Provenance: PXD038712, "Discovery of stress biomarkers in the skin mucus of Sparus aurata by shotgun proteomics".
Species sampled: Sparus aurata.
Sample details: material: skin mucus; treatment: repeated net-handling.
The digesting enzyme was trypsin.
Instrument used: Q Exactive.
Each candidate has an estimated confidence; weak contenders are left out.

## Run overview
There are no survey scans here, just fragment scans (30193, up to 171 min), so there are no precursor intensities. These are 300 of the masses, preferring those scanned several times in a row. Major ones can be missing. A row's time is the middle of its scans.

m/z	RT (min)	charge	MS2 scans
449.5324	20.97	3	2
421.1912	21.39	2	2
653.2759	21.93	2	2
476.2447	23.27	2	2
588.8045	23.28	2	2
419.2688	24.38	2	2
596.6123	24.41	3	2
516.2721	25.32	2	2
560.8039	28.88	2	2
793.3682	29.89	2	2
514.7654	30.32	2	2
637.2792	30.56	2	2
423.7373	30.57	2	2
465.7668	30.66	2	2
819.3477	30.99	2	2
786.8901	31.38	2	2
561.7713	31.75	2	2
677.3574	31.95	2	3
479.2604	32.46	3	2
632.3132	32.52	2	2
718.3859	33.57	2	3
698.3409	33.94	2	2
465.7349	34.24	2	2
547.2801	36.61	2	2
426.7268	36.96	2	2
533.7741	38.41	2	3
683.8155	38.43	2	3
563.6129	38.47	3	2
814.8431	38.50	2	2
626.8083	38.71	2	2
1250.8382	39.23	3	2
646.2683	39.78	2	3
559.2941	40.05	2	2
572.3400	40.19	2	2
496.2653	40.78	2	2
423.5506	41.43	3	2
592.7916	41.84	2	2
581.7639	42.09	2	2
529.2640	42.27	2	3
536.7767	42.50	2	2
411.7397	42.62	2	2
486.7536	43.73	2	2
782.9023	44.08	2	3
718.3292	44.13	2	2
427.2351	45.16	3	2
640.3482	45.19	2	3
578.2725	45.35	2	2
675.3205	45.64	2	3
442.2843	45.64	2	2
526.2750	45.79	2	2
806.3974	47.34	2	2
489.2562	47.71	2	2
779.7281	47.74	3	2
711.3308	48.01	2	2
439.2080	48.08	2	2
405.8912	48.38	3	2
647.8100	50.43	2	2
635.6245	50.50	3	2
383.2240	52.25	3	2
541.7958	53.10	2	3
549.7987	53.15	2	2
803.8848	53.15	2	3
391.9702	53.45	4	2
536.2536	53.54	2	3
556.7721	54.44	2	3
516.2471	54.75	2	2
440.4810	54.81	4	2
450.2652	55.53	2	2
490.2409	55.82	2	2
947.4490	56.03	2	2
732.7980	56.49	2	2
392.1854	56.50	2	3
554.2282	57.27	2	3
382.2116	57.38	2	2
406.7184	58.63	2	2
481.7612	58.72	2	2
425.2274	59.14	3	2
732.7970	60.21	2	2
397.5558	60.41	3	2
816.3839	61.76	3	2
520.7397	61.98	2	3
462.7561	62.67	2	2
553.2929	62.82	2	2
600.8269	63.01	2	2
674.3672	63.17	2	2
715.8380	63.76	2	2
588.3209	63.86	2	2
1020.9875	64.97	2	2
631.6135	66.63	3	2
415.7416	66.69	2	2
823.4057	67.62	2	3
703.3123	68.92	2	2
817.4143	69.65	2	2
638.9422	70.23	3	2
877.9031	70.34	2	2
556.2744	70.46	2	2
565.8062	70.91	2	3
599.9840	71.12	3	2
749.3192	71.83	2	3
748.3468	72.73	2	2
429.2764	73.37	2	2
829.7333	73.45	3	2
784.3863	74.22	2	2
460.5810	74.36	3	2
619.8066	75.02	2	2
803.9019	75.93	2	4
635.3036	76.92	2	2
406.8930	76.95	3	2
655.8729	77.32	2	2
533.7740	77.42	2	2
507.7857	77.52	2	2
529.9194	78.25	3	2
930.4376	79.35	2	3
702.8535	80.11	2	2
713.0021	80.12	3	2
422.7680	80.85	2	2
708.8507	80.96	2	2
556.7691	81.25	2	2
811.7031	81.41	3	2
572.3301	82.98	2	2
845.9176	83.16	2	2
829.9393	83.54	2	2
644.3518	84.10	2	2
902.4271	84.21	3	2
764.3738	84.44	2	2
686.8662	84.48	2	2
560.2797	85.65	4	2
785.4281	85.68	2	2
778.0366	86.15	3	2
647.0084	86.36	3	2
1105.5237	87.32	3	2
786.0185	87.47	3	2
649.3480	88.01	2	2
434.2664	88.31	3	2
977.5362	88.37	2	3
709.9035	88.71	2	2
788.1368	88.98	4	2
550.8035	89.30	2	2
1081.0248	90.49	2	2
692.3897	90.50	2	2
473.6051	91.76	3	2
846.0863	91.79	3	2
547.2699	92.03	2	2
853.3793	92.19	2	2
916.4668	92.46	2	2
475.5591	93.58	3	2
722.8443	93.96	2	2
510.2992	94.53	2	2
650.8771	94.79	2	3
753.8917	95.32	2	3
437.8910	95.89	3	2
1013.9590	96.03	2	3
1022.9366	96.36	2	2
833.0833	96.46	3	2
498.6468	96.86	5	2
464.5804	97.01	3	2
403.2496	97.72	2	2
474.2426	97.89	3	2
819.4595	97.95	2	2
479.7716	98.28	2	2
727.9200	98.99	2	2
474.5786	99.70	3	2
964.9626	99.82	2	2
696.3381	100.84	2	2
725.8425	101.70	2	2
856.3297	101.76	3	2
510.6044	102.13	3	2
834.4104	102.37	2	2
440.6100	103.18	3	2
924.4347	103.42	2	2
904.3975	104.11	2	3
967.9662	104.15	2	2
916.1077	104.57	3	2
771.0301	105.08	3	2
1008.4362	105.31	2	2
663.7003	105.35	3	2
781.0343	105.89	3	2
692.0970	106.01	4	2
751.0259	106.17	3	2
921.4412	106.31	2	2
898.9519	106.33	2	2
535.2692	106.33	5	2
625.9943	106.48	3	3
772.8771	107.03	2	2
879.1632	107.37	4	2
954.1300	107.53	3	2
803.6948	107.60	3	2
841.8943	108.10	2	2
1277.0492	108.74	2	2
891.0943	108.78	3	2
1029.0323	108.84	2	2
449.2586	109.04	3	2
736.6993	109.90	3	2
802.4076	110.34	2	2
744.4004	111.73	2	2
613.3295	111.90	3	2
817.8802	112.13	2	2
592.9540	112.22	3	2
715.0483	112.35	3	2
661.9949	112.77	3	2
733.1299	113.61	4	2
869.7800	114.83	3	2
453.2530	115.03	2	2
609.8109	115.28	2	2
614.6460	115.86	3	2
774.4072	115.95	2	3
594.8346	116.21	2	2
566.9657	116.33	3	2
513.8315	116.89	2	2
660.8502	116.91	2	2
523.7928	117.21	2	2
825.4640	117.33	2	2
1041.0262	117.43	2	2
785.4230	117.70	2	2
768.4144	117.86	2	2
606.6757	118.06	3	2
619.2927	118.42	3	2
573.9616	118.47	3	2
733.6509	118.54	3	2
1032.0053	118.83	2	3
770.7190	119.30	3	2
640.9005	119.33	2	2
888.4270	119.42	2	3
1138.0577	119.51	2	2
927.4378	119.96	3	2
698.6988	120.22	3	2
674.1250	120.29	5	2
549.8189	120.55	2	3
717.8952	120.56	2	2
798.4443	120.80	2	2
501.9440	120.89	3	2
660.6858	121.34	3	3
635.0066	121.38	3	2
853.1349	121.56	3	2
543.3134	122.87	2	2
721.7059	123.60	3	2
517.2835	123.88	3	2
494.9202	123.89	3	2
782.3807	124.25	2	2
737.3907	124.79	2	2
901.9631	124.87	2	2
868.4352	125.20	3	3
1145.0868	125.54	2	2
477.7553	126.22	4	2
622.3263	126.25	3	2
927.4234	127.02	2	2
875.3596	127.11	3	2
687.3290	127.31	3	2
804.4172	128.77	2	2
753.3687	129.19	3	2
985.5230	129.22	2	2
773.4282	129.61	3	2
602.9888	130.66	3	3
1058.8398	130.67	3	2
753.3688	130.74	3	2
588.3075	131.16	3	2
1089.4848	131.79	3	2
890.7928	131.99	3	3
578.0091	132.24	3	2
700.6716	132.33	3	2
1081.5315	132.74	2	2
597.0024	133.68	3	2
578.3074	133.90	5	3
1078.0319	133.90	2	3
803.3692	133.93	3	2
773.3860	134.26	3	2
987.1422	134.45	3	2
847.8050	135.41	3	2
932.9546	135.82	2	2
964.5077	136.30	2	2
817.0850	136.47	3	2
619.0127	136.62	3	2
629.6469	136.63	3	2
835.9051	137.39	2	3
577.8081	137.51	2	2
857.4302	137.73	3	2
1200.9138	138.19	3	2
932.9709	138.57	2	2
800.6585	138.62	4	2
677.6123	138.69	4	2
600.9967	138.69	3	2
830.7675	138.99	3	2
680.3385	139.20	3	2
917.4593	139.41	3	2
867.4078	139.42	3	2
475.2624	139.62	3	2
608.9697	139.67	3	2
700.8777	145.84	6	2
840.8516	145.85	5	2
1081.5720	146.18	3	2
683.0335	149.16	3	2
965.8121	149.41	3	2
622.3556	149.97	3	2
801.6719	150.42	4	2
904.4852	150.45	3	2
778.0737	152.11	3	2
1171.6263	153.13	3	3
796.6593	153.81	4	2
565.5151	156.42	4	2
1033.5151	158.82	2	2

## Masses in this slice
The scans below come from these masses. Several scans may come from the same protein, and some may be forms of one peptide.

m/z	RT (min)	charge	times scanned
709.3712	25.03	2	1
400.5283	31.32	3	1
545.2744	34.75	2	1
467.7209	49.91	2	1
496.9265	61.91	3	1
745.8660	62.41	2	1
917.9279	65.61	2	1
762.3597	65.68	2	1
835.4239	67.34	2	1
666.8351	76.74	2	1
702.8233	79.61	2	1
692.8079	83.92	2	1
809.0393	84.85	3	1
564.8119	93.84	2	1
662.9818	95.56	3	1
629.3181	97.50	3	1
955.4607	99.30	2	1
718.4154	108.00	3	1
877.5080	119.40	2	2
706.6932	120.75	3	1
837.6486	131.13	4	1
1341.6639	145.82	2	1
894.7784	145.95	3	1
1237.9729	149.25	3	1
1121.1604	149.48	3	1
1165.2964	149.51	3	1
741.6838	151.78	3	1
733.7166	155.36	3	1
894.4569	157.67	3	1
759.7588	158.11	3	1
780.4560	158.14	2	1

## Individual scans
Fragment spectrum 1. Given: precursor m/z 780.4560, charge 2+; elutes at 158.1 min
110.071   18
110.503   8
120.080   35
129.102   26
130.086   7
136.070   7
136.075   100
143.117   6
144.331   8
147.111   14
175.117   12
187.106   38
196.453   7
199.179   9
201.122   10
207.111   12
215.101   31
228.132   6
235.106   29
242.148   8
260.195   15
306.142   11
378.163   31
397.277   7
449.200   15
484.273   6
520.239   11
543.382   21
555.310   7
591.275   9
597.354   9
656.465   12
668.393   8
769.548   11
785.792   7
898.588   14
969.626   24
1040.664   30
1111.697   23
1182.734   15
Marked peaks: 147.111 = y1 +K | 260.195 = y2 +L | 543.382 = y5 +GLI | 656.465 = y6 +I | 769.548 = y7 +I | 898.588 = y8 +E | 969.626 = y9 +A | 1040.664 = y10 +A | 1111.697 = y11 +A | 1182.734 = y12 +A | 215.101 = b2 +DV | 378.163 = b3 +Y | 449.200 = b4 +A | 520.239 = b5 +A | 591.275 = b6 +A | 129.102 = y1-H2O | 130.086 = y1-NH3 | 187.106 = a2 | 207.111 = internal YA-CO | 235.106 = internal YA | 306.142 = internal YAA | 397.277 = internal IIGL | 136.075 = imm Y
Assignment: DVYAAAAEIIGLILK (99%)

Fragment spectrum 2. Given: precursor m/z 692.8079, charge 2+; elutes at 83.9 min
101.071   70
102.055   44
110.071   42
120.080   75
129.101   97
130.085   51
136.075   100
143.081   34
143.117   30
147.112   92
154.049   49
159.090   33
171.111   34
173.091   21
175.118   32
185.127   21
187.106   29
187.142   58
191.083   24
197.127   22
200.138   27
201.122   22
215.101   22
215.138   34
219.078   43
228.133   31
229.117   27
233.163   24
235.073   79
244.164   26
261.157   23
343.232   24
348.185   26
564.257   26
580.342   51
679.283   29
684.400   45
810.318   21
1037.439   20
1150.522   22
Marked peaks: 147.112 = y1 +K | 348.185 = y4 +GSG | 564.257 = y6 +TD | 679.283 = y7 +D | 810.318 = y8 +M | 1150.522 = y11 +INL | 235.073 = b2 +SM[Oxidation] | 129.101 = y1-H2O | 130.085 = y1-NH3 | 187.106 = y2-NH3
Assignment: SM[Oxidation]INLMDTDGSGK (99%)

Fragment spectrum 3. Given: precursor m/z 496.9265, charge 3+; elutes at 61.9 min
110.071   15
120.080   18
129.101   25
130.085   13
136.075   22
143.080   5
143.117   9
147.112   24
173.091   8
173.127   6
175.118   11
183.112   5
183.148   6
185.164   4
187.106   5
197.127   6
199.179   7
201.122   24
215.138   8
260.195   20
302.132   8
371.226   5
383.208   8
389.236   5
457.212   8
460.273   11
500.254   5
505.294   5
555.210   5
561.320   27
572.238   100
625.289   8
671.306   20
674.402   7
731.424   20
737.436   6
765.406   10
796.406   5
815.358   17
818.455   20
Marked peaks: 147.112 = y1 +K | 260.195 = y2 +L | 389.236 = y3 +E | 460.273 = y4 +A | 561.320 = y5 +T | 674.402 = y6 +L | 731.424 = y7 +G | 818.455 = y8 +S | 457.212 = b4 | 572.238 = b5 +D | 671.306 = b6 +V | 815.358 = b8 +SG | 129.101 = y1-H2O | 130.085 = y1-NH3 | 371.226 = y3-H2O | 555.210 = b5-NH3 | 173.091 = internal TA | 187.106 = internal VS | 197.127 = internal LT-H2O | 215.138 = internal LT | 302.132 = internal DVS
Assignment: RNGEDVSGLTAELK (99%)

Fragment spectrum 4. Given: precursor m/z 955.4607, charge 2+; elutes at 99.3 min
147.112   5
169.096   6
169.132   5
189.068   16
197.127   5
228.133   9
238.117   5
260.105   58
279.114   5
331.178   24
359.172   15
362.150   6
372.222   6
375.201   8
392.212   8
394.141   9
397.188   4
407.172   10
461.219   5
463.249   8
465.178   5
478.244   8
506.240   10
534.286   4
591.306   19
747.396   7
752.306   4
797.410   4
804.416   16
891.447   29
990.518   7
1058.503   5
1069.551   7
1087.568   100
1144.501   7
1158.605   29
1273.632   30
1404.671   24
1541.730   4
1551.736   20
Marked peaks: 147.112 = y1 +K | 392.212 = y4 +SSA | 463.249 = y5 +A | 534.286 = y6 +A | 591.306 = y7 +G | 747.396 = y9 +GV | 804.416 = y10 +G | 891.447 = y11 +S | 990.518 = y12 +V | 1087.568 = y13 +P | 1158.605 = y14 +A | 1273.632 = y15 +D | 1404.671 = y16 +M | 1551.736 = y17 +F | 189.068 = b2 +MG | 260.105 = b3 +A | 359.172 = b4 +V | 506.240 = b5 +F | 752.306 = b7 +MD | 1069.551 = y13-H2O | 331.178 = a4 | 478.244 = a5 | 169.096 = internal AP | 169.132 = internal PV-CO | 197.127 = internal PV | 228.133 = internal GAV | 279.114 = internal FM | 375.201 = internal GAVF | 394.141 = internal FMD | 465.178 = internal FMDA
Assignment: MGAVFMDAPVSGGVGAASSAK (99%)
Further peaks fit a co-eluting peptide: RVEIADDEESPASAAPASTLPAVPVTSVSSSPQAEPQK [z=4] - 372.222 = y3 | 797.410 = y7 | 1058.503 = y10 | 1144.501 = b10

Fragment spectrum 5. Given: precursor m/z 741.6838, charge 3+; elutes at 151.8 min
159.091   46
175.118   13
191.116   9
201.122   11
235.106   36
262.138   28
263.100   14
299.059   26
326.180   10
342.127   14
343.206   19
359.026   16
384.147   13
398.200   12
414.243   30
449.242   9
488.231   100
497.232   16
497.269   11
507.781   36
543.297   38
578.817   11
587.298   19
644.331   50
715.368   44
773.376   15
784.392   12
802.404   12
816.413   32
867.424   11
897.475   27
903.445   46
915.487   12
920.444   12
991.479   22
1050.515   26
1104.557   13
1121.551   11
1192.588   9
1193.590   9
Marked peaks: 262.138 = y2 +DK | 488.231 = y4 +PE | 587.298 = y5 +V | 773.376 = y6 +W | 920.444 = y7 +F | 991.479 = y8 +A | 1104.557 = y9 +I | 263.100 = b2 +DF | 235.106 = a2 | 342.127 = internal PED | 384.147 = internal PGDN | 497.232 = internal PGDNI | 159.091 = imm W
Assignment: DFSWSPGDNIIAFWVPEDK (90%)

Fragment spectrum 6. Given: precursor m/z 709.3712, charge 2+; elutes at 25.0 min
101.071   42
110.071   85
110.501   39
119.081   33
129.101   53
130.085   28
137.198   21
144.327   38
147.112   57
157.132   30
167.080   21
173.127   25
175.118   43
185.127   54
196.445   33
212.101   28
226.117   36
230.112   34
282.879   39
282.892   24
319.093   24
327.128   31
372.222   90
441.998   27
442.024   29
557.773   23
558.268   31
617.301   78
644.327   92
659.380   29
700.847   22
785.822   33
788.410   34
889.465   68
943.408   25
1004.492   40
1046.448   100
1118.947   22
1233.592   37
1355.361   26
Marked peaks: 147.112 = y1 +K | 659.380 = y5 | 889.465 = y7 +TE | 1004.492 = y8 +D | 1233.592 = y10 +TQ | 617.301 = y10++ | 185.127 = b2 +LA | 129.101 = y1-H2O | 130.085 = y1-NH3 | 557.773 = y9-H2O++ | 558.268 = y9-NH3++ | 157.132 = a2 | 700.847 = prec-NH3++ | 101.071 = imm Q
Assignment: LATQDTENELRK (90%)

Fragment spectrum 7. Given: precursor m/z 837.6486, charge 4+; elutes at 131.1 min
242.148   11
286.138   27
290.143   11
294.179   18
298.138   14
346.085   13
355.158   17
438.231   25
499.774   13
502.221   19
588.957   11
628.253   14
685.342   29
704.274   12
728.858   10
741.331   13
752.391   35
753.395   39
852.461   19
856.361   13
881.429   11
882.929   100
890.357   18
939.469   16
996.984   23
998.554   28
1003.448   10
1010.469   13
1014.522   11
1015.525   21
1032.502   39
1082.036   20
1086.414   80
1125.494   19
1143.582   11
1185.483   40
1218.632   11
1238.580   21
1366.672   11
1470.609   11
Marked peaks: 294.179 = y2 +FK | 438.231 = y4 +SG | 881.429 = y8 | 1010.469 = y9 +E | 1125.494 = y10 +D | 1238.580 = y11 +L | 1366.672 = y12 +K | 882.929 = y16++ | 588.957 = y16+++ | 939.469 = y17++ +L | 996.984 = y18++ +D | 1032.502 = y19++ +A | 1082.036 = y20++ +V | 628.253 = b6 | 741.331 = b7 +L | 856.361 = b8 +D | 1086.414 = b10 +DD | 1185.483 = b11 +V | 1470.609 = b14 +VAD | 242.148 = internal QI | 286.138 = internal VAD | 298.138 = internal PAE | 346.085 = internal DDD
Assignment: PANSEELDDDVVADLPAETKLDESQIDSGFK (99%)

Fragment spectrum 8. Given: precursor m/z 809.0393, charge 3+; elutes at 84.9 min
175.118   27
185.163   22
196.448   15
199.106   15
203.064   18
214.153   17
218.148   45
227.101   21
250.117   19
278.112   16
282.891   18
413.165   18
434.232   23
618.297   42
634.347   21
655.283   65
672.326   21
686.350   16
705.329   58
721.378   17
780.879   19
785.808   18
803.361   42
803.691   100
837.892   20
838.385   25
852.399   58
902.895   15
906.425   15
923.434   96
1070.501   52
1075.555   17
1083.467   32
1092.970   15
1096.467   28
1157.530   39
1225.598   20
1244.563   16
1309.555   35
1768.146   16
Marked peaks: 175.118 = y1 +R | 434.232 = y4 +STA | 634.347 = y6 +SI | 721.378 = y7 +S | 923.434 = y9 +DS | 1083.467 = y10 +C[Carbamidomethyl] | 1309.555 = y12 +PE | 655.283 = y12++ | 686.350 = b6 | 185.163 = a2 | 413.165 = internal DAEP
Assignment: VLMNEVP[Oxidation]DAEPEC[Carbamidomethyl]DSSSISTAR at M+2 (60%) / VLM[Oxidation]NEVPDAEPEC[Carbamidomethyl]DSSSISTAR at M+2 (25%) / other (15%)

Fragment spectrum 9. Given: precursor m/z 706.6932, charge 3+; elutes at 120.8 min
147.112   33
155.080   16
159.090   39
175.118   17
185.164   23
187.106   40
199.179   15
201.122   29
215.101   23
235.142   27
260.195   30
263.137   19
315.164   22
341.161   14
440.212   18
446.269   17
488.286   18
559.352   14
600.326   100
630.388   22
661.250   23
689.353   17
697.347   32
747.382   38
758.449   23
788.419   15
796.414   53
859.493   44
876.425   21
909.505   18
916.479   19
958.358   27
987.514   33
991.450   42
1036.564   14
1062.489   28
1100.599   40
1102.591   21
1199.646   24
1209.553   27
Marked peaks: 147.112 = y1 +K | 260.195 = y2 +L | 747.382 = y7 | 876.425 = y8 +E | 991.450 = y9 +D | 1062.489 = y10 +A | 1209.553 = y11 +F | 697.347 = b6 | 796.414 = b7 +V | 909.505 = b8 +L | 201.122 = a2 | 440.212 = internal PENV
Assignment: DLKPENVLFADEGEDSVLK (99%)

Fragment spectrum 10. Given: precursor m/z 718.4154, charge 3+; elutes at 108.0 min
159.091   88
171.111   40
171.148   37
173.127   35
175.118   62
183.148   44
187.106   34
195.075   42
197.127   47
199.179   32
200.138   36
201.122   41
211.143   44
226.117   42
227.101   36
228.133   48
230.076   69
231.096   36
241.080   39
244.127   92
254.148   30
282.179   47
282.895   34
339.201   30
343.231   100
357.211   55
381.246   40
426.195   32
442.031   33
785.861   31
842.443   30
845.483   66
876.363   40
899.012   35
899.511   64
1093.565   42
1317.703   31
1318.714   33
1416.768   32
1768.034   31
Marked peaks: 175.118 = y1 +R | 845.483 = y7 | 1317.703 = y12 | 1416.768 = y13 +V | 899.012 = y17++ | 244.127 = b2 +DK | 357.211 = b3 +L | 226.117 = b2-H2O | 227.101 = b2-NH3 | 339.201 = b3-H2O | 282.179 = internal PLA | 381.246 = internal PLAV | 899.511 = y17++ M+1 | 1318.714 = y12 M+1
Assignment: DKLPLAVVGSNTIIEVNSKR (90%)

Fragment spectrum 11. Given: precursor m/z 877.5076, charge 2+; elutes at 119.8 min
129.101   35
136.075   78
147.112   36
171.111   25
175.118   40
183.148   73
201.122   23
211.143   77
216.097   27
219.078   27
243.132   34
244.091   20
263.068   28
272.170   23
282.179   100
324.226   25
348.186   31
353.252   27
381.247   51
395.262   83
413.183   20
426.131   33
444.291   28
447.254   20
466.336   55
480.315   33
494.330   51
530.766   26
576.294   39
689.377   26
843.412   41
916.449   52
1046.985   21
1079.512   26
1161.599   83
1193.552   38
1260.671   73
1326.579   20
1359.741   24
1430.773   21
Marked peaks: 147.112 = y1 +K | 348.186 = y3 +NS | 447.254 = y4 +V | 576.294 = y5 +E | 689.377 = y6 +I | 1161.599 = y11 | 1260.671 = y12 +V | 1359.741 = y13 +V | 1430.773 = y14 +A | 211.143 = b2 +LP | 324.226 = b3 +L | 395.262 = b4 +A | 494.330 = b5 +V | 129.101 = y1-H2O | 183.148 = a2 | 466.336 = a5 | 171.111 = internal AV | 216.097 = internal NT | 243.132 = internal IE | 282.179 = internal PLA | 381.247 = internal PLAV | 480.315 = internal PLAVV
Assignment: LPLAVVGSNTIIEVNSK (99%)

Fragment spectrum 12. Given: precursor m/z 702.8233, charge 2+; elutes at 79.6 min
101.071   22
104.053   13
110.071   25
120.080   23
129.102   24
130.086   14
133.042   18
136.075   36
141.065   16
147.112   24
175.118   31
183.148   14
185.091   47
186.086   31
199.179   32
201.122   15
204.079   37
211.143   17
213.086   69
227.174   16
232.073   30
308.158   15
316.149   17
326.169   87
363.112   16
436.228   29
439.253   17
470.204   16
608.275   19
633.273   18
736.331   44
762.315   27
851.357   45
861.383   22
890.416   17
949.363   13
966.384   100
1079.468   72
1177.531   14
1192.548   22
Marked peaks: 175.118 = y1 +R | 436.228 = y3 +FN | 608.275 = y5 +GD | 736.331 = y6 +Q | 851.357 = y7 +D | 966.384 = y8 +D | 1079.468 = y9 +L | 1192.548 = y10 +L | 213.086 = b2 +DP | 326.169 = b3 +L | 439.253 = b4 +L | 949.363 = y8-NH3 | 308.158 = b3-H2O | 185.091 = a2 | 183.148 = internal PL-CO | 186.086 = internal QG | 199.179 = internal LL-CO | 211.143 = internal PL | 227.174 = internal LL | 101.071 = imm Q | 120.080 = imm F
Assignment: DPLLDDQGDFNR (99%)

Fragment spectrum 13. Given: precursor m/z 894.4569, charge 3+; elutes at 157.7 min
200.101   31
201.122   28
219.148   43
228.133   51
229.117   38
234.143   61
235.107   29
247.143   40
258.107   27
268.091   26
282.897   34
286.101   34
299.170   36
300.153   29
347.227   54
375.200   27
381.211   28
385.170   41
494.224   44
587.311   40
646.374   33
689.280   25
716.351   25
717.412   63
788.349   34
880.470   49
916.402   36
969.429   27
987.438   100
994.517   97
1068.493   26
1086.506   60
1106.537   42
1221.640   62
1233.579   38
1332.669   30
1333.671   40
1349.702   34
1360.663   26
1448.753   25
Marked peaks: 234.143 = y2 +SK | 347.227 = y3 +L | 646.374 = y6 +ADI | 717.412 = y7 +A | 880.470 = y8 +Y | 994.517 = y9 +N | 1221.640 = y11 +NL | 1349.702 = y12 +Q | 1448.753 = y13 +V | 200.101 = b2 +QA | 299.170 = b3 +V | 916.402 = b8 | 987.438 = b9 +A | 1086.506 = b10 +V | 1233.579 = b11 +F | 1332.669 = y12-NH3 | 381.211 = b4-NH3 | 969.429 = b9-H2O | 1068.493 = b10-H2O | 201.122 = internal LS | 219.148 = internal VF-CO | 228.133 = internal VQ | 229.117 = internal VE | 235.107 = internal YA | 247.143 = internal VF | 258.107 = internal AAD | 300.153 = internal EAV | 375.200 = internal FVQ | 1333.671 = y12-NH3 M+1
Assignment: QAVVEEMEAVFVQNLNYAADILSK (99%)

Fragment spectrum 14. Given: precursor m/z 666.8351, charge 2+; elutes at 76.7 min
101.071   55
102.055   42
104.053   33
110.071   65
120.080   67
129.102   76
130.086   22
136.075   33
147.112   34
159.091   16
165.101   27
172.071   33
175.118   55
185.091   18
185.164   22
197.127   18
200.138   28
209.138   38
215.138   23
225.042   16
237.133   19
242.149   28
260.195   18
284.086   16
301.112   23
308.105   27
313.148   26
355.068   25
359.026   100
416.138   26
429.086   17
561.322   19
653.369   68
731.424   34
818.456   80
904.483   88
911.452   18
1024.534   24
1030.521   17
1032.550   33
Compared with scan 3, this peptide measures about 156.10 Da lighter. Recurring here: that scan's y1, y2, y5, y7 and y8. Shifted by that mass: that scan's b4 to 301.112 (b3 here), b5 to 416.138 (b4 here).
Marked peaks: 147.112 = y1 +K | 260.195 = y2 +L | 561.322 = y5 +TAE | 731.424 = y7 +GL | 818.456 = y8 +S | 1032.550 = y10 +DV | 172.071 = b2 +NG | 301.112 = b3 +E | 416.138 = b4 +D | 129.102 = y1-H2O | 130.086 = y1-NH3 | 284.086 = b3-NH3 | 102.055 = imm E
Assignment: NGEDVSGLTAELK (99%)

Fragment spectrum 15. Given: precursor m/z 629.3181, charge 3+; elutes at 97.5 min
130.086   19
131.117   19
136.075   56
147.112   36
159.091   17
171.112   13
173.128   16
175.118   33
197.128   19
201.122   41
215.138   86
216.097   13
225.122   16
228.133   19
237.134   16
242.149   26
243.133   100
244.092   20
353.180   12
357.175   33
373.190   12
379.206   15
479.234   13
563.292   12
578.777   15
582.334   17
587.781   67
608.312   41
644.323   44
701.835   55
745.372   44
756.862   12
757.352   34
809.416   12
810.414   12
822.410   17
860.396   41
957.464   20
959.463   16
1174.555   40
Marked peaks: 175.118 = y1 +R | 379.206 = y3 +FG | 608.312 = y6 +GTA | 745.372 = y7 +H | 373.190 = y7++ | 860.396 = y8 +D | 959.463 = y9 +V | 1174.555 = y12 +GGT | 587.781 = y12++ | 644.323 = y13++ +I | 701.835 = y14++ +D | 822.410 = y16++ +LQ | 243.133 = b2 +LE | 578.777 = y12-H2O++ | 756.862 = y15-H2O++ | 757.352 = y15-NH3++ | 225.122 = b2-H2O | 215.138 = a2 | 171.112 = internal IG | 173.128 = internal TV-CO | 201.122 = internal TV | 216.097 = internal GGT | 228.133 = internal IGG | 242.149 = internal LQ | 244.092 = internal QD | 357.175 = internal LQD
Assignment: LELQDIGGTVDHGTAFGR (99%)

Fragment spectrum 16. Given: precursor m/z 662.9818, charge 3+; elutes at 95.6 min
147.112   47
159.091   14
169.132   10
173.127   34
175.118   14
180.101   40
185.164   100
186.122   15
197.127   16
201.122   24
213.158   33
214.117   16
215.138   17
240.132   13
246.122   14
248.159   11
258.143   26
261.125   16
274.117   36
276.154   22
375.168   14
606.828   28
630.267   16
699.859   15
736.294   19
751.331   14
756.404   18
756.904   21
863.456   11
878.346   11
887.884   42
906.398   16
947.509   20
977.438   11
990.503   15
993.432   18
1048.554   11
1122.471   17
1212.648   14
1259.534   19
Marked peaks: 147.112 = y1 +K | 276.154 = y2 +E | 736.294 = y6 | 906.398 = y8 +GL | 993.432 = y9 +S | 1122.471 = y10 +E | 1259.534 = y11 +H | 630.267 = y11++ | 751.331 = y13++ +LE | 887.884 = y15++ +SW | 213.158 = b2 +IV | 258.143 = y2-H2O | 185.164 = a2 | 173.127 = internal LS-CO | 201.122 = internal LS | 246.122 = internal SW-CO | 274.117 = internal SW | 159.091 = imm W
Assignment: IVSWLEHESGLSEEDEK (99%)

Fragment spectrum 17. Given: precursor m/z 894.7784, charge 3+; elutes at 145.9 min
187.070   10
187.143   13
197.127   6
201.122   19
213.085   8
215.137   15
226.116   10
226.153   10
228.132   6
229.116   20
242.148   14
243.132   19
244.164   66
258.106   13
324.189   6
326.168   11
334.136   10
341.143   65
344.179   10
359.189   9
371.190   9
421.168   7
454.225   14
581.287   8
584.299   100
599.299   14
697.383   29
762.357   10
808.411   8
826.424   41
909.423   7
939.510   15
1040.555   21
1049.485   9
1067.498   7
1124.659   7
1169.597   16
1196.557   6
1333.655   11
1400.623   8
Marked peaks: 244.164 = y2 +PK | 359.189 = y3 +D | 584.299 = y5 +PQ | 697.383 = y6 +L | 826.424 = y7 +E | 939.510 = y8 +I | 1040.555 = y9 +T | 1169.597 = y10 +E | 808.411 = y14++ | 229.116 = b2 +EV | 599.299 = b5 +IQE | 762.357 = b6 +Y | 909.423 = b7 +F | 1067.498 = b9 +GT | 1400.623 = b12 +FGE | 226.153 = y2-H2O | 324.189 = b3-H2O | 581.287 = b5-H2O | 1049.485 = b9-H2O | 1196.557 = b10-H2O | 201.122 = a2 | 187.070 = internal GE | 187.143 = internal TI-CO | 197.127 = internal TI-H2O | 213.085 = internal DP | 215.137 = internal TI | 226.116 = internal PQ | 242.148 = internal IQ | 243.132 = internal EI | 258.106 = internal QE | 326.168 = internal IET-H2O | 334.136 = internal FGE | 341.143 = internal PQD | 344.179 = internal IET | 371.190 = internal IQE | 421.168 = internal QEY | 454.225 = internal LPQD
Assignment: EVIQEYFGTFGEIETIELPQDPK (99%)

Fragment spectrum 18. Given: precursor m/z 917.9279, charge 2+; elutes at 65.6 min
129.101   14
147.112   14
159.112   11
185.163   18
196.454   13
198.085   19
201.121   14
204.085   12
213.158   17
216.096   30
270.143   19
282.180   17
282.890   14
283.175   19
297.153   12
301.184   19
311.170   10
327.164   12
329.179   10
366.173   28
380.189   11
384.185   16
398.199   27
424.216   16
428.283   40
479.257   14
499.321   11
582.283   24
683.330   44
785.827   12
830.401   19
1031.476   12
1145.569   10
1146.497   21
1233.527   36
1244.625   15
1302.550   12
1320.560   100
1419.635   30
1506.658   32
Marked peaks: 147.112 = y1 +K | 424.216 = y3 +NY | 582.283 = y5 +GT | 683.330 = y6 +T | 830.401 = y7 +F | 1031.476 = y9 +NS | 1146.497 = y10 +D | 1233.527 = y11 +S | 1320.560 = y12 +S | 1419.635 = y13 +V | 1506.658 = y14 +S | 216.096 = b3 +AGS | 329.179 = b4 +L | 129.101 = y1-H2O | 1302.550 = y12-H2O | 198.085 = b3-H2O | 311.170 = b4-H2O | 398.199 = b5-H2O | 301.184 = a4 | 201.121 = internal SL
Assignment: AGSLSVSSDNSFTGTNYK (99%)

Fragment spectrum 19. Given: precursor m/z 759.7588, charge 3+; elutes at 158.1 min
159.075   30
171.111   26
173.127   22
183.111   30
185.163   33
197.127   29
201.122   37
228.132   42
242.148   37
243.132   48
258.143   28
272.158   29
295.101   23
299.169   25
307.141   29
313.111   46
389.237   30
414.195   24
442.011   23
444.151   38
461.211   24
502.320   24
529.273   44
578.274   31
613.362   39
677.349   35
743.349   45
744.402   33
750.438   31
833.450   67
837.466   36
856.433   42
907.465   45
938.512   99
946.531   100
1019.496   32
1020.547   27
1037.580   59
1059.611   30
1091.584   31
Marked peaks: 389.237 = y3 +IEK | 502.320 = y4 +I | 750.438 = y6 +TF | 837.466 = y7 +S | 938.512 = y8 +T | 1037.580 = y9 +V | 228.132 = b2 +LN | 299.169 = b3 +A | 414.195 = b4 +D | 743.349 = b7 +ITD | 856.433 = b8 +I | 258.143 = y2-H2O | 1020.547 = y9-NH3 | 272.158 = internal ISA
Assignment: LNADITDIISALVTSTFIIEK (99%)

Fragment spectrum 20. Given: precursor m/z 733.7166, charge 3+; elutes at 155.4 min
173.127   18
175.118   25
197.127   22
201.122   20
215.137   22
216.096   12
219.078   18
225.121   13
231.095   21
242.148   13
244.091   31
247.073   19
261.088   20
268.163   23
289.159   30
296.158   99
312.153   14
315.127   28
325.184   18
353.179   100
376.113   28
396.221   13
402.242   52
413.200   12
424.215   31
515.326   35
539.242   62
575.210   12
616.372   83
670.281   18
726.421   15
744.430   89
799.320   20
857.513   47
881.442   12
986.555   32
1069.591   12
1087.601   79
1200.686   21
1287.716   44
Marked peaks: 175.118 = y1 +R | 289.159 = y2 +N | 402.242 = y3 +L | 515.326 = y4 +I | 616.372 = y5 +T | 744.430 = y6 +Q | 857.513 = y7 +L | 986.555 = y8 +E | 1087.601 = y9 +T | 1200.686 = y10 +I | 1287.716 = y11 +S | 225.121 = b2 +[Gln->pyro-Glu]-QL | 296.158 = b3 +A | 353.179 = b4 +G | 424.215 = b5 +A | 539.242 = b6 +D | 670.281 = b7 +M | 799.320 = b8 +E | 726.421 = y6-H2O | 1069.591 = y9-H2O | 197.127 = a2 | 268.163 = a3 | 325.184 = a4 | 396.221 = a5 | 173.127 = internal IS-CO | 201.122 = internal IS | 215.137 = internal IT | 219.078 = internal DM-CO | 231.095 = internal TE | 242.148 = internal LQ | 244.091 = internal GAD | 247.073 = internal DM | 261.088 = internal ME | 315.127 = internal AGAD | 376.113 = internal DME
Assignment: [Gln->pyro-Glu]-QLAGADMEISITELQTILNR (99%)

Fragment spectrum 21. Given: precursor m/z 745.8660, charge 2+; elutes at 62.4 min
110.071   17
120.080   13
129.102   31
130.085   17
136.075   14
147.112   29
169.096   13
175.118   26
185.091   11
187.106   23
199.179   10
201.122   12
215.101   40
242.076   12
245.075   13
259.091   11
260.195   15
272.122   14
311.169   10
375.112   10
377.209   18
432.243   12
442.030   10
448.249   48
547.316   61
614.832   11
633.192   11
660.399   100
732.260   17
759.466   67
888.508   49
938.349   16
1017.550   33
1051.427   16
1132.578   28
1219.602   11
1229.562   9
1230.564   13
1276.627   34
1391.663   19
Marked peaks: 175.118 = y1 +R | 377.209 = y3 +TT | 448.249 = y4 +A | 547.316 = y5 +V | 660.399 = y6 +I | 759.466 = y7 +V | 888.508 = y8 +E | 1017.550 = y9 +E | 1132.578 = y10 +D | 1219.602 = y11 +S | 1276.627 = y12 +G | 1391.663 = y13 +D | 215.101 = b2 +VD | 272.122 = b3 +G | 732.260 = b7 | 187.106 = a2 | 245.075 = internal DE | 259.091 = internal EE | 375.112 = internal DGSD
Assignment: VDGSDEEVIVATTR (90%)

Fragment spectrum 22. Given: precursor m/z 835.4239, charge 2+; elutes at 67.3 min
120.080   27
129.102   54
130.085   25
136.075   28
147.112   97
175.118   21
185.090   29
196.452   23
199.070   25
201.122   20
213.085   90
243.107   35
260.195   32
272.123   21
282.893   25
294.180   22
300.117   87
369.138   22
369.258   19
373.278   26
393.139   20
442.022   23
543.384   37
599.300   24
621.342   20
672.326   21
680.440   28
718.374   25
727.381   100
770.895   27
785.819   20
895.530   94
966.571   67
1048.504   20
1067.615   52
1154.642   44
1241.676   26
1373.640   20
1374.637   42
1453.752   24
Marked peaks: 147.112 = y1 +K | 260.195 = y2 +L | 373.278 = y3 +L | 543.384 = y5 +GL | 680.440 = y6 +H | 895.530 = y9 +GGT | 966.571 = y10 +A | 1067.615 = y11 +T | 1154.642 = y12 +S | 1241.676 = y13 +S | 621.342 = y13++ | 1453.752 = y15 +PD | 727.381 = y15++ | 770.895 = y16++ +S | 129.102 = y1-H2O | 130.085 = y1-NH3 | 718.374 = y15-H2O++ | 199.070 = b2-H2O | 185.090 = internal SP | 213.085 = internal PD | 300.117 = internal SPD
Assignment: [Acetyl]-SSPDSSTAGGTHGLLLK (99%)

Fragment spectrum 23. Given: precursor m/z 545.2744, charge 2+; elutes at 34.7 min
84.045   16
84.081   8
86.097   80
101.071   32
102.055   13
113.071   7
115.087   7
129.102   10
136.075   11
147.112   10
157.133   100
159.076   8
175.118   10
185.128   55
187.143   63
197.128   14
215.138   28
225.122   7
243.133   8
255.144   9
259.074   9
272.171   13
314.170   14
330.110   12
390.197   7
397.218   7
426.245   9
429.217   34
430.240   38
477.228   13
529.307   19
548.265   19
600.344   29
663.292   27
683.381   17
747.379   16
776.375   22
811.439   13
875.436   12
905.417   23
Marked peaks: 147.112 = y1 +K | 390.197 = y3 +NE | 477.228 = y4 +S | 548.265 = y5 +A | 663.292 = y6 +D | 776.375 = y7 +L | 905.417 = y8 +E | 185.128 = b2 +AL | 314.170 = b3 +E | 129.102 = y1-H2O | 157.133 = a2 | 159.076 = internal AS | 225.122 = internal LE-H2O | 243.133 = internal LE | 84.045 = imm E-H2O | 84.081 = imm K-NH3 | 86.097 = imm L/I | 102.055 = imm E
Assignment: ALELDASNEK (99%)
Further peaks fit a co-eluting peptide: TLQM[Oxidation]AVSAPR [z=2] - 175.118 = y1 | 215.138 = b2 | 272.171 = y2 | 430.240 = y4 | 529.307 = y5 | 600.344 = y6 | 747.379 = y7 | 875.436 = y8

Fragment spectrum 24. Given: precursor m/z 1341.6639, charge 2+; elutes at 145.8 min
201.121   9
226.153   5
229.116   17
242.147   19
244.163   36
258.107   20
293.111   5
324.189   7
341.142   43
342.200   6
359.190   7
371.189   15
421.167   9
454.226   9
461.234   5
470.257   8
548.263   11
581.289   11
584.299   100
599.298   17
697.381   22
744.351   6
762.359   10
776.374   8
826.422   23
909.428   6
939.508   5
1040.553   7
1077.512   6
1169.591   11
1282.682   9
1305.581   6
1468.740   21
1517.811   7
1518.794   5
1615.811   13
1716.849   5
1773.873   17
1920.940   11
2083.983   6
Same neutral mass as scan 17, at another charge and at about the same time. Shared peaks include that scan's y2, y3, y5, y6, y7, y8, y9 and y10.
Marked peaks: 244.163 = y2 +PK | 359.190 = y3 +D | 584.299 = y5 +PQ | 697.381 = y6 +L | 826.422 = y7 +E | 939.508 = y8 +I | 1040.553 = y9 +T | 1169.591 = y10 +E | 1282.682 = y11 +I | 1468.740 = y13 +GE | 1615.811 = y14 +F | 1716.849 = y15 +T | 1773.873 = y16 +G | 1920.940 = y17 +F | 229.116 = b2 +EV | 342.200 = b3 +I | 470.257 = b4 +Q | 599.298 = b5 +E | 762.359 = b6 +Y | 909.428 = b7 +F | 226.153 = y2-H2O | 324.189 = b3-H2O | 581.289 = b5-H2O | 744.351 = b6-H2O | 201.121 = a2 | 242.147 = internal IQ | 258.107 = internal QE | 293.111 = internal EY | 341.142 = internal PQD | 371.189 = internal IQE | 421.167 = internal QEY | 454.226 = internal LPQD
Assignment: EVIQEYFGTFGEIETIELPQDPK (99%)

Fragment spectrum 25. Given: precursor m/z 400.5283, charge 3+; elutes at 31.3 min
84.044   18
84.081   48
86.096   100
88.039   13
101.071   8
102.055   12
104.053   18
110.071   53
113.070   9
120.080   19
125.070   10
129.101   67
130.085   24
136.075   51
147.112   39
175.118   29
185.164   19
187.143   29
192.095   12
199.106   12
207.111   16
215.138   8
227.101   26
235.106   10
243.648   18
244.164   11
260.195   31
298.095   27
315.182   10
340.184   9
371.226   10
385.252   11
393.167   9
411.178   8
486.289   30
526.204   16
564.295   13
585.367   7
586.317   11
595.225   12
Marked peaks: 147.112 = y1 +K | 260.195 = y2 +L | 486.289 = y4 +PE | 243.648 = y4++ | 298.095 = b2 +HC[Carbamidomethyl] | 411.178 = b3 +L | 526.204 = b4 +D | 129.101 = y1-H2O | 130.085 = y1-NH3 | 371.226 = y3-H2O | 393.167 = b3-H2O | 595.225 = b5-H2O | 199.106 = internal TP | 227.101 = internal PE | 340.184 = internal PEL | 84.044 = imm E-H2O | 84.081 = imm K-NH3 | 86.096 = imm L/I | 88.039 = imm D | 102.055 = imm E | 110.071 = imm H
Assignment: HC[Carbamidomethyl]LDSTPELK (99%)

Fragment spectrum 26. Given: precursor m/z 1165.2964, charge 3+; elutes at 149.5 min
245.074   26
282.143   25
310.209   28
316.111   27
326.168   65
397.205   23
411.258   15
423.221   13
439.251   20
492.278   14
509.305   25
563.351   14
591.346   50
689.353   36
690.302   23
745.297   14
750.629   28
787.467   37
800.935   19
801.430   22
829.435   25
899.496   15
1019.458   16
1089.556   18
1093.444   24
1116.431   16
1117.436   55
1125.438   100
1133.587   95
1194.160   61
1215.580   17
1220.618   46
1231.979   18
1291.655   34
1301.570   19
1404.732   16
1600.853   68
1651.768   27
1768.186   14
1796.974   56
Marked peaks: 689.353 = y7 | 1133.587 = y11 | 1220.618 = y12 +S | 1291.655 = y13 +A | 1404.732 = y14 +L | 1600.853 = y16 +PV | 800.935 = y16++ | 1796.974 = y18 +PV | 1194.160 = y24++ | 1089.556 = b10-H2O | 282.143 = internal PPS | 310.209 = internal PIV | 411.258 = internal PLIS | 492.278 = internal PPSPI | 591.346 = internal PPSPIV | 801.430 = y16++ M+1
Assignment: YMSTPLISTLPPSPIVPVPVLASPSFLPAASSTR (60%) / other (40%)

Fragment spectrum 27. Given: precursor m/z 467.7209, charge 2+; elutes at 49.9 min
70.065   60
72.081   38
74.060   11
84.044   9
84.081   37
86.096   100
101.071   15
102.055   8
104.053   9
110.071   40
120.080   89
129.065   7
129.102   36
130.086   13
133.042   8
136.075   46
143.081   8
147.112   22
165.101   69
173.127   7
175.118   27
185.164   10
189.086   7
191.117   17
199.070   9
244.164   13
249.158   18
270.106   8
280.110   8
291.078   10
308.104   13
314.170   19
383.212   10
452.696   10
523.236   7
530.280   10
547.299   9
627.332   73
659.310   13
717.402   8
Marked peaks: 175.118 = y1 +R | 383.212 = y3 +AH | 530.280 = y4 +F | 627.332 = y5 +P | 314.170 = y5++ | 308.104 = b2 +FC[Carbamidomethyl] | 280.110 = a2 | 70.065 = imm P | 110.071 = imm H | 120.080 = imm F | 133.042 = imm C(cam)
Assignment: FC[Carbamidomethyl]PFAHR (99%)

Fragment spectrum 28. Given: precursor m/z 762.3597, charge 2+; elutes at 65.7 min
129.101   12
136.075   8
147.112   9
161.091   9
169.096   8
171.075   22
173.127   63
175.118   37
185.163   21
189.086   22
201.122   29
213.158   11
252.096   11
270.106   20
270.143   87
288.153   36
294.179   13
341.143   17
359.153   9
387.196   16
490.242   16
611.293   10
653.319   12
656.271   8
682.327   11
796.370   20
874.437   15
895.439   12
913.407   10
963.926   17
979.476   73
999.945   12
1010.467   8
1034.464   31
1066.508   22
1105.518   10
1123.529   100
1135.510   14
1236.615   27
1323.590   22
Marked peaks: 175.118 = y1 +R | 387.196 = y3 +PD | 874.437 = y7 | 1034.464 = y8 +C[Carbamidomethyl] | 1135.510 = y9 +T | 1323.590 = y11 +ST | 201.122 = b2 +SI | 288.153 = b3 +S | 490.242 = b5 +TT | 270.143 = b3-H2O | 173.127 = a2 | 161.091 = internal ST-CO | 171.075 = internal ST-H2O | 189.086 = internal ST | 136.075 = imm Y
Assignment: SISTTC[Carbamidomethyl]IPNYPDR (99%)

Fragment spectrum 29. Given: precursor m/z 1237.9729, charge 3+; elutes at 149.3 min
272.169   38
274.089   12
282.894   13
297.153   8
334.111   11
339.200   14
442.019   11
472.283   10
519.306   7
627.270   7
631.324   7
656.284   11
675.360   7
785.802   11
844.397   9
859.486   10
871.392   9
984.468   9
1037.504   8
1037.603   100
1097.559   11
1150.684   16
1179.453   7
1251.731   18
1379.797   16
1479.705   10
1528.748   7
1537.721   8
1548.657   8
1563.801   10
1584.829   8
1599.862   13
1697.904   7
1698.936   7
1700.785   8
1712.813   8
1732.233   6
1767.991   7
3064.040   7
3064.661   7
Marked peaks: 272.169 = y2 +PR | 472.283 = y4 +SL | 1037.603 = y9 | 519.306 = y9++ | 1150.684 = y10 +L | 1251.731 = y11 +T | 1379.797 = y12 +Q | 1599.862 = y14 +GY | 984.468 = b9 | 1097.559 = b10 +L | 1537.721 = b13 +YNY | 1700.785 = b14 +Y | 339.200 = internal LPQ | 627.270 = internal PGSEQQ
Assignment: ILPGSEQQMLYNYYPLMAGYQTLPQLNISLPR (90%)

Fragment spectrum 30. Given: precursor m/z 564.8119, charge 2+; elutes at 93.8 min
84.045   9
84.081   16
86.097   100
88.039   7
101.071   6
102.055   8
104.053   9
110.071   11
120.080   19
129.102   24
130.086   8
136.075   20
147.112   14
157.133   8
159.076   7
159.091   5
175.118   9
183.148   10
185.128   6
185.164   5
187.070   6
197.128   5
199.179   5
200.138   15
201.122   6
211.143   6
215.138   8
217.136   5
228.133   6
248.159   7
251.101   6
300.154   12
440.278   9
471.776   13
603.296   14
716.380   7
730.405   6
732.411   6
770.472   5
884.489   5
Marked peaks: 175.118 = y1 +R | 603.296 = y4 +WQN | 716.380 = y5 +I | 185.128 = b2 +LA | 300.154 = b3 +D | 157.133 = a2 | 84.045 = imm Q-NH3 | 86.097 = imm L/I | 88.039 = imm D | 101.071 = imm Q | 159.091 = imm W
Assignment: LADLIWQNR (90%)

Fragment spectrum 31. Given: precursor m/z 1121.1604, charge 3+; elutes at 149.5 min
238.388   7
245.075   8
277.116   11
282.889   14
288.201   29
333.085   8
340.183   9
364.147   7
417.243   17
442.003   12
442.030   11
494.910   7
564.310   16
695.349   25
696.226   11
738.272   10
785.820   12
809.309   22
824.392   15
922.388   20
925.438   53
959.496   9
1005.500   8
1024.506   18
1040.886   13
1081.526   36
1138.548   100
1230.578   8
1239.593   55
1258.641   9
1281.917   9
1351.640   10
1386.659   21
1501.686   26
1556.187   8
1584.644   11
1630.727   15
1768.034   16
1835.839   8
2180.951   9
Marked peaks: 288.201 = y2 +LR | 417.243 = y3 +E | 564.310 = y4 +F | 695.349 = y5 +M | 824.392 = y6 +E | 925.438 = y7 +T | 1024.506 = y8 +V | 1081.526 = y9 +G | 1138.548 = y10 +G | 1239.593 = y11 +T | 1386.659 = y12 +F | 1501.686 = y13 +D | 1630.727 = y14 +E | 738.272 = b6 | 809.309 = b7 +A | 922.388 = b8 +L | 1584.644 = b16 | 245.075 = internal ED | 277.116 = internal FE | 333.085 = internal N[Deamidated]GC[Carbamidomethyl] | 364.147 = internal YEA
Assignment: LN[Deamidated]GC[Carbamidomethyl]YEALSGGSTSEGFEDFTGGVTEMFELR (90%)

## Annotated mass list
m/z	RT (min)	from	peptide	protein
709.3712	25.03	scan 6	LATQDTENELRK	Signal transducer and activator of transcription (A0A671V3S9)
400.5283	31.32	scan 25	HC[Carbamidomethyl]LDSTPELK	GSTO1
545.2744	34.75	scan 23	ALELDASNEK	FKBP4
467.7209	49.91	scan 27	FC[Carbamidomethyl]PFAHR	GSTO1
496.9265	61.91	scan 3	RNGEDVSGLTAELK	GSTO1
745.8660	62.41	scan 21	VDGSDEEVIVATTR	VARS1
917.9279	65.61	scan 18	AGSLSVSSDNSFTGTNYK	Eukaryotic translation initiation factor 2-alpha kinase 2 (A0A671VI25)
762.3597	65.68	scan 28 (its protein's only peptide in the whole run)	SISTTC[Carbamidomethyl]IPNYPDR	PDCL3 (rests on one peptide)
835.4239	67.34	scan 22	[Acetyl]-SSPDSSTAGGTHGLLLK	PRKDC
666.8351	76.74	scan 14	NGEDVSGLTAELK	GSTO1
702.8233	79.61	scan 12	DPLLDDQGDFNR	MYO6
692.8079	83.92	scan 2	SM[Oxidation]INLMDTDGSGK	CAPN1
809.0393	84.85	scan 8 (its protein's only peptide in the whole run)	VLMNEVP[Oxidation]DAEPEC[Carbamidomethyl]DSSSISTAR at M+2 (site uncertain)	TRAPPC11 (rests on one peptide)
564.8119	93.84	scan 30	LADLIWQNR	Signal transducer and activator of transcription (A0A671V3S9)
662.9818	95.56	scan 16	IVSWLEHESGLSEEDEK	FKBP4
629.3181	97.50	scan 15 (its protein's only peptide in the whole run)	LELQDIGGTVDHGTAFGR	GLOD4 (rests on one peptide)
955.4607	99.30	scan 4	MGAVFMDAPVSGGVGAASSAK	HIBADH
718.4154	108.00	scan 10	DKLPLAVVGSNTIIEVNSKR	SEPTIN7
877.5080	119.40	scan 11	LPLAVVGSNTIIEVNSK	SEPTIN7
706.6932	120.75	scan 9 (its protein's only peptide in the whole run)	DLKPENVLFADEGEDSVLK	RPS6KA4 (rests on one peptide)
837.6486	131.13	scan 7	PANSEELDDDVVADLPAETKLDESQIDSGFK	CAPN1
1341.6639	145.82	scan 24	EVIQEYFGTFGEIETIELPQDPK	HNRNPAB
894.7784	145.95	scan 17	EVIQEYFGTFGEIETIELPQDPK	HNRNPAB
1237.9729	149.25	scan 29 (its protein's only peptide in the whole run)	ILPGSEQQMLYNYYPLMAGYQTLPQLNISLPR	TRAPPC11 (rests on one peptide)
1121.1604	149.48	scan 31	LN[Deamidated]GC[Carbamidomethyl]YEALSGGSTSEGFEDFTGGVTEMFELR	CAPN1
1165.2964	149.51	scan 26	YMSTPLISTLPPSPIVPVPVLASPSFLPAASSTR (uncertain)	ESRP2, if the peptide is right
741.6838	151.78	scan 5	DFSWSPGDNIIAFWVPEDK	EIF3B
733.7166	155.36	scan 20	[Gln->pyro-Glu]-QLAGADMEISITELQTILNR	CAPN1
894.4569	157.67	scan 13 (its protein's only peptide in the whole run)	QAVVEEMEAVFVQNLNYAADILSK	HYI (rests on one peptide)
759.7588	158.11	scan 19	LNADITDIISALVTSTFIIEK	Signal transducer and activator of transcription (A0A671V3S9)
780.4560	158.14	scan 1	DVYAAAAEIIGLILK	PRKDC

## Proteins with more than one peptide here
- Scans 1 and 22: 2 peptides of DNA-dependent protein kinase catalytic subunit (PRKDC, A0A671UDM0). These scans cover residues 2-18 and 2272-2286 of its 4063 residues.
- Scans 2, 7, 20 and 31: 4 peptides of Calpain-1 catalytic subunit (CAPN1, A0A671V5F1). These scans cover residues 194-224, 509-539, 544-563 and 583-595 of its 705 residues.
- Scans 3, 14, 25 and 27: 4 peptides of Glutathione S-transferase omega (GSTO1, A0A671WJM6). These scans cover residues 29-35, 133-146 and 190-199 of its 239 residues.
- Scans 6, 19 and 30: 3 peptides of Signal transducer and activator of transcription (LOC115571114, A0A671V3S9). These scans cover residues 156-167, 285-293 and 319-339 of its 788 residues.
- Scans 8 and 29: 2 peptides of Trafficking protein particle complex subunit 11 (TRAPPC11, A0A671V6Y8). These scans cover residues 539-560 and 1057-1088 of its 1122 residues.
- Scans 10 and 11: 2 peptides of Septin (SEPTIN7, A0A671WQN1). These scans cover residues 227-246 of its 431 residues.
- Scans 16 and 23: 2 peptides of peptidylprolyl isomerase (FKBP4, A0A671VQE1). These scans cover residues 296-312 and 345-354 of its 455 residues.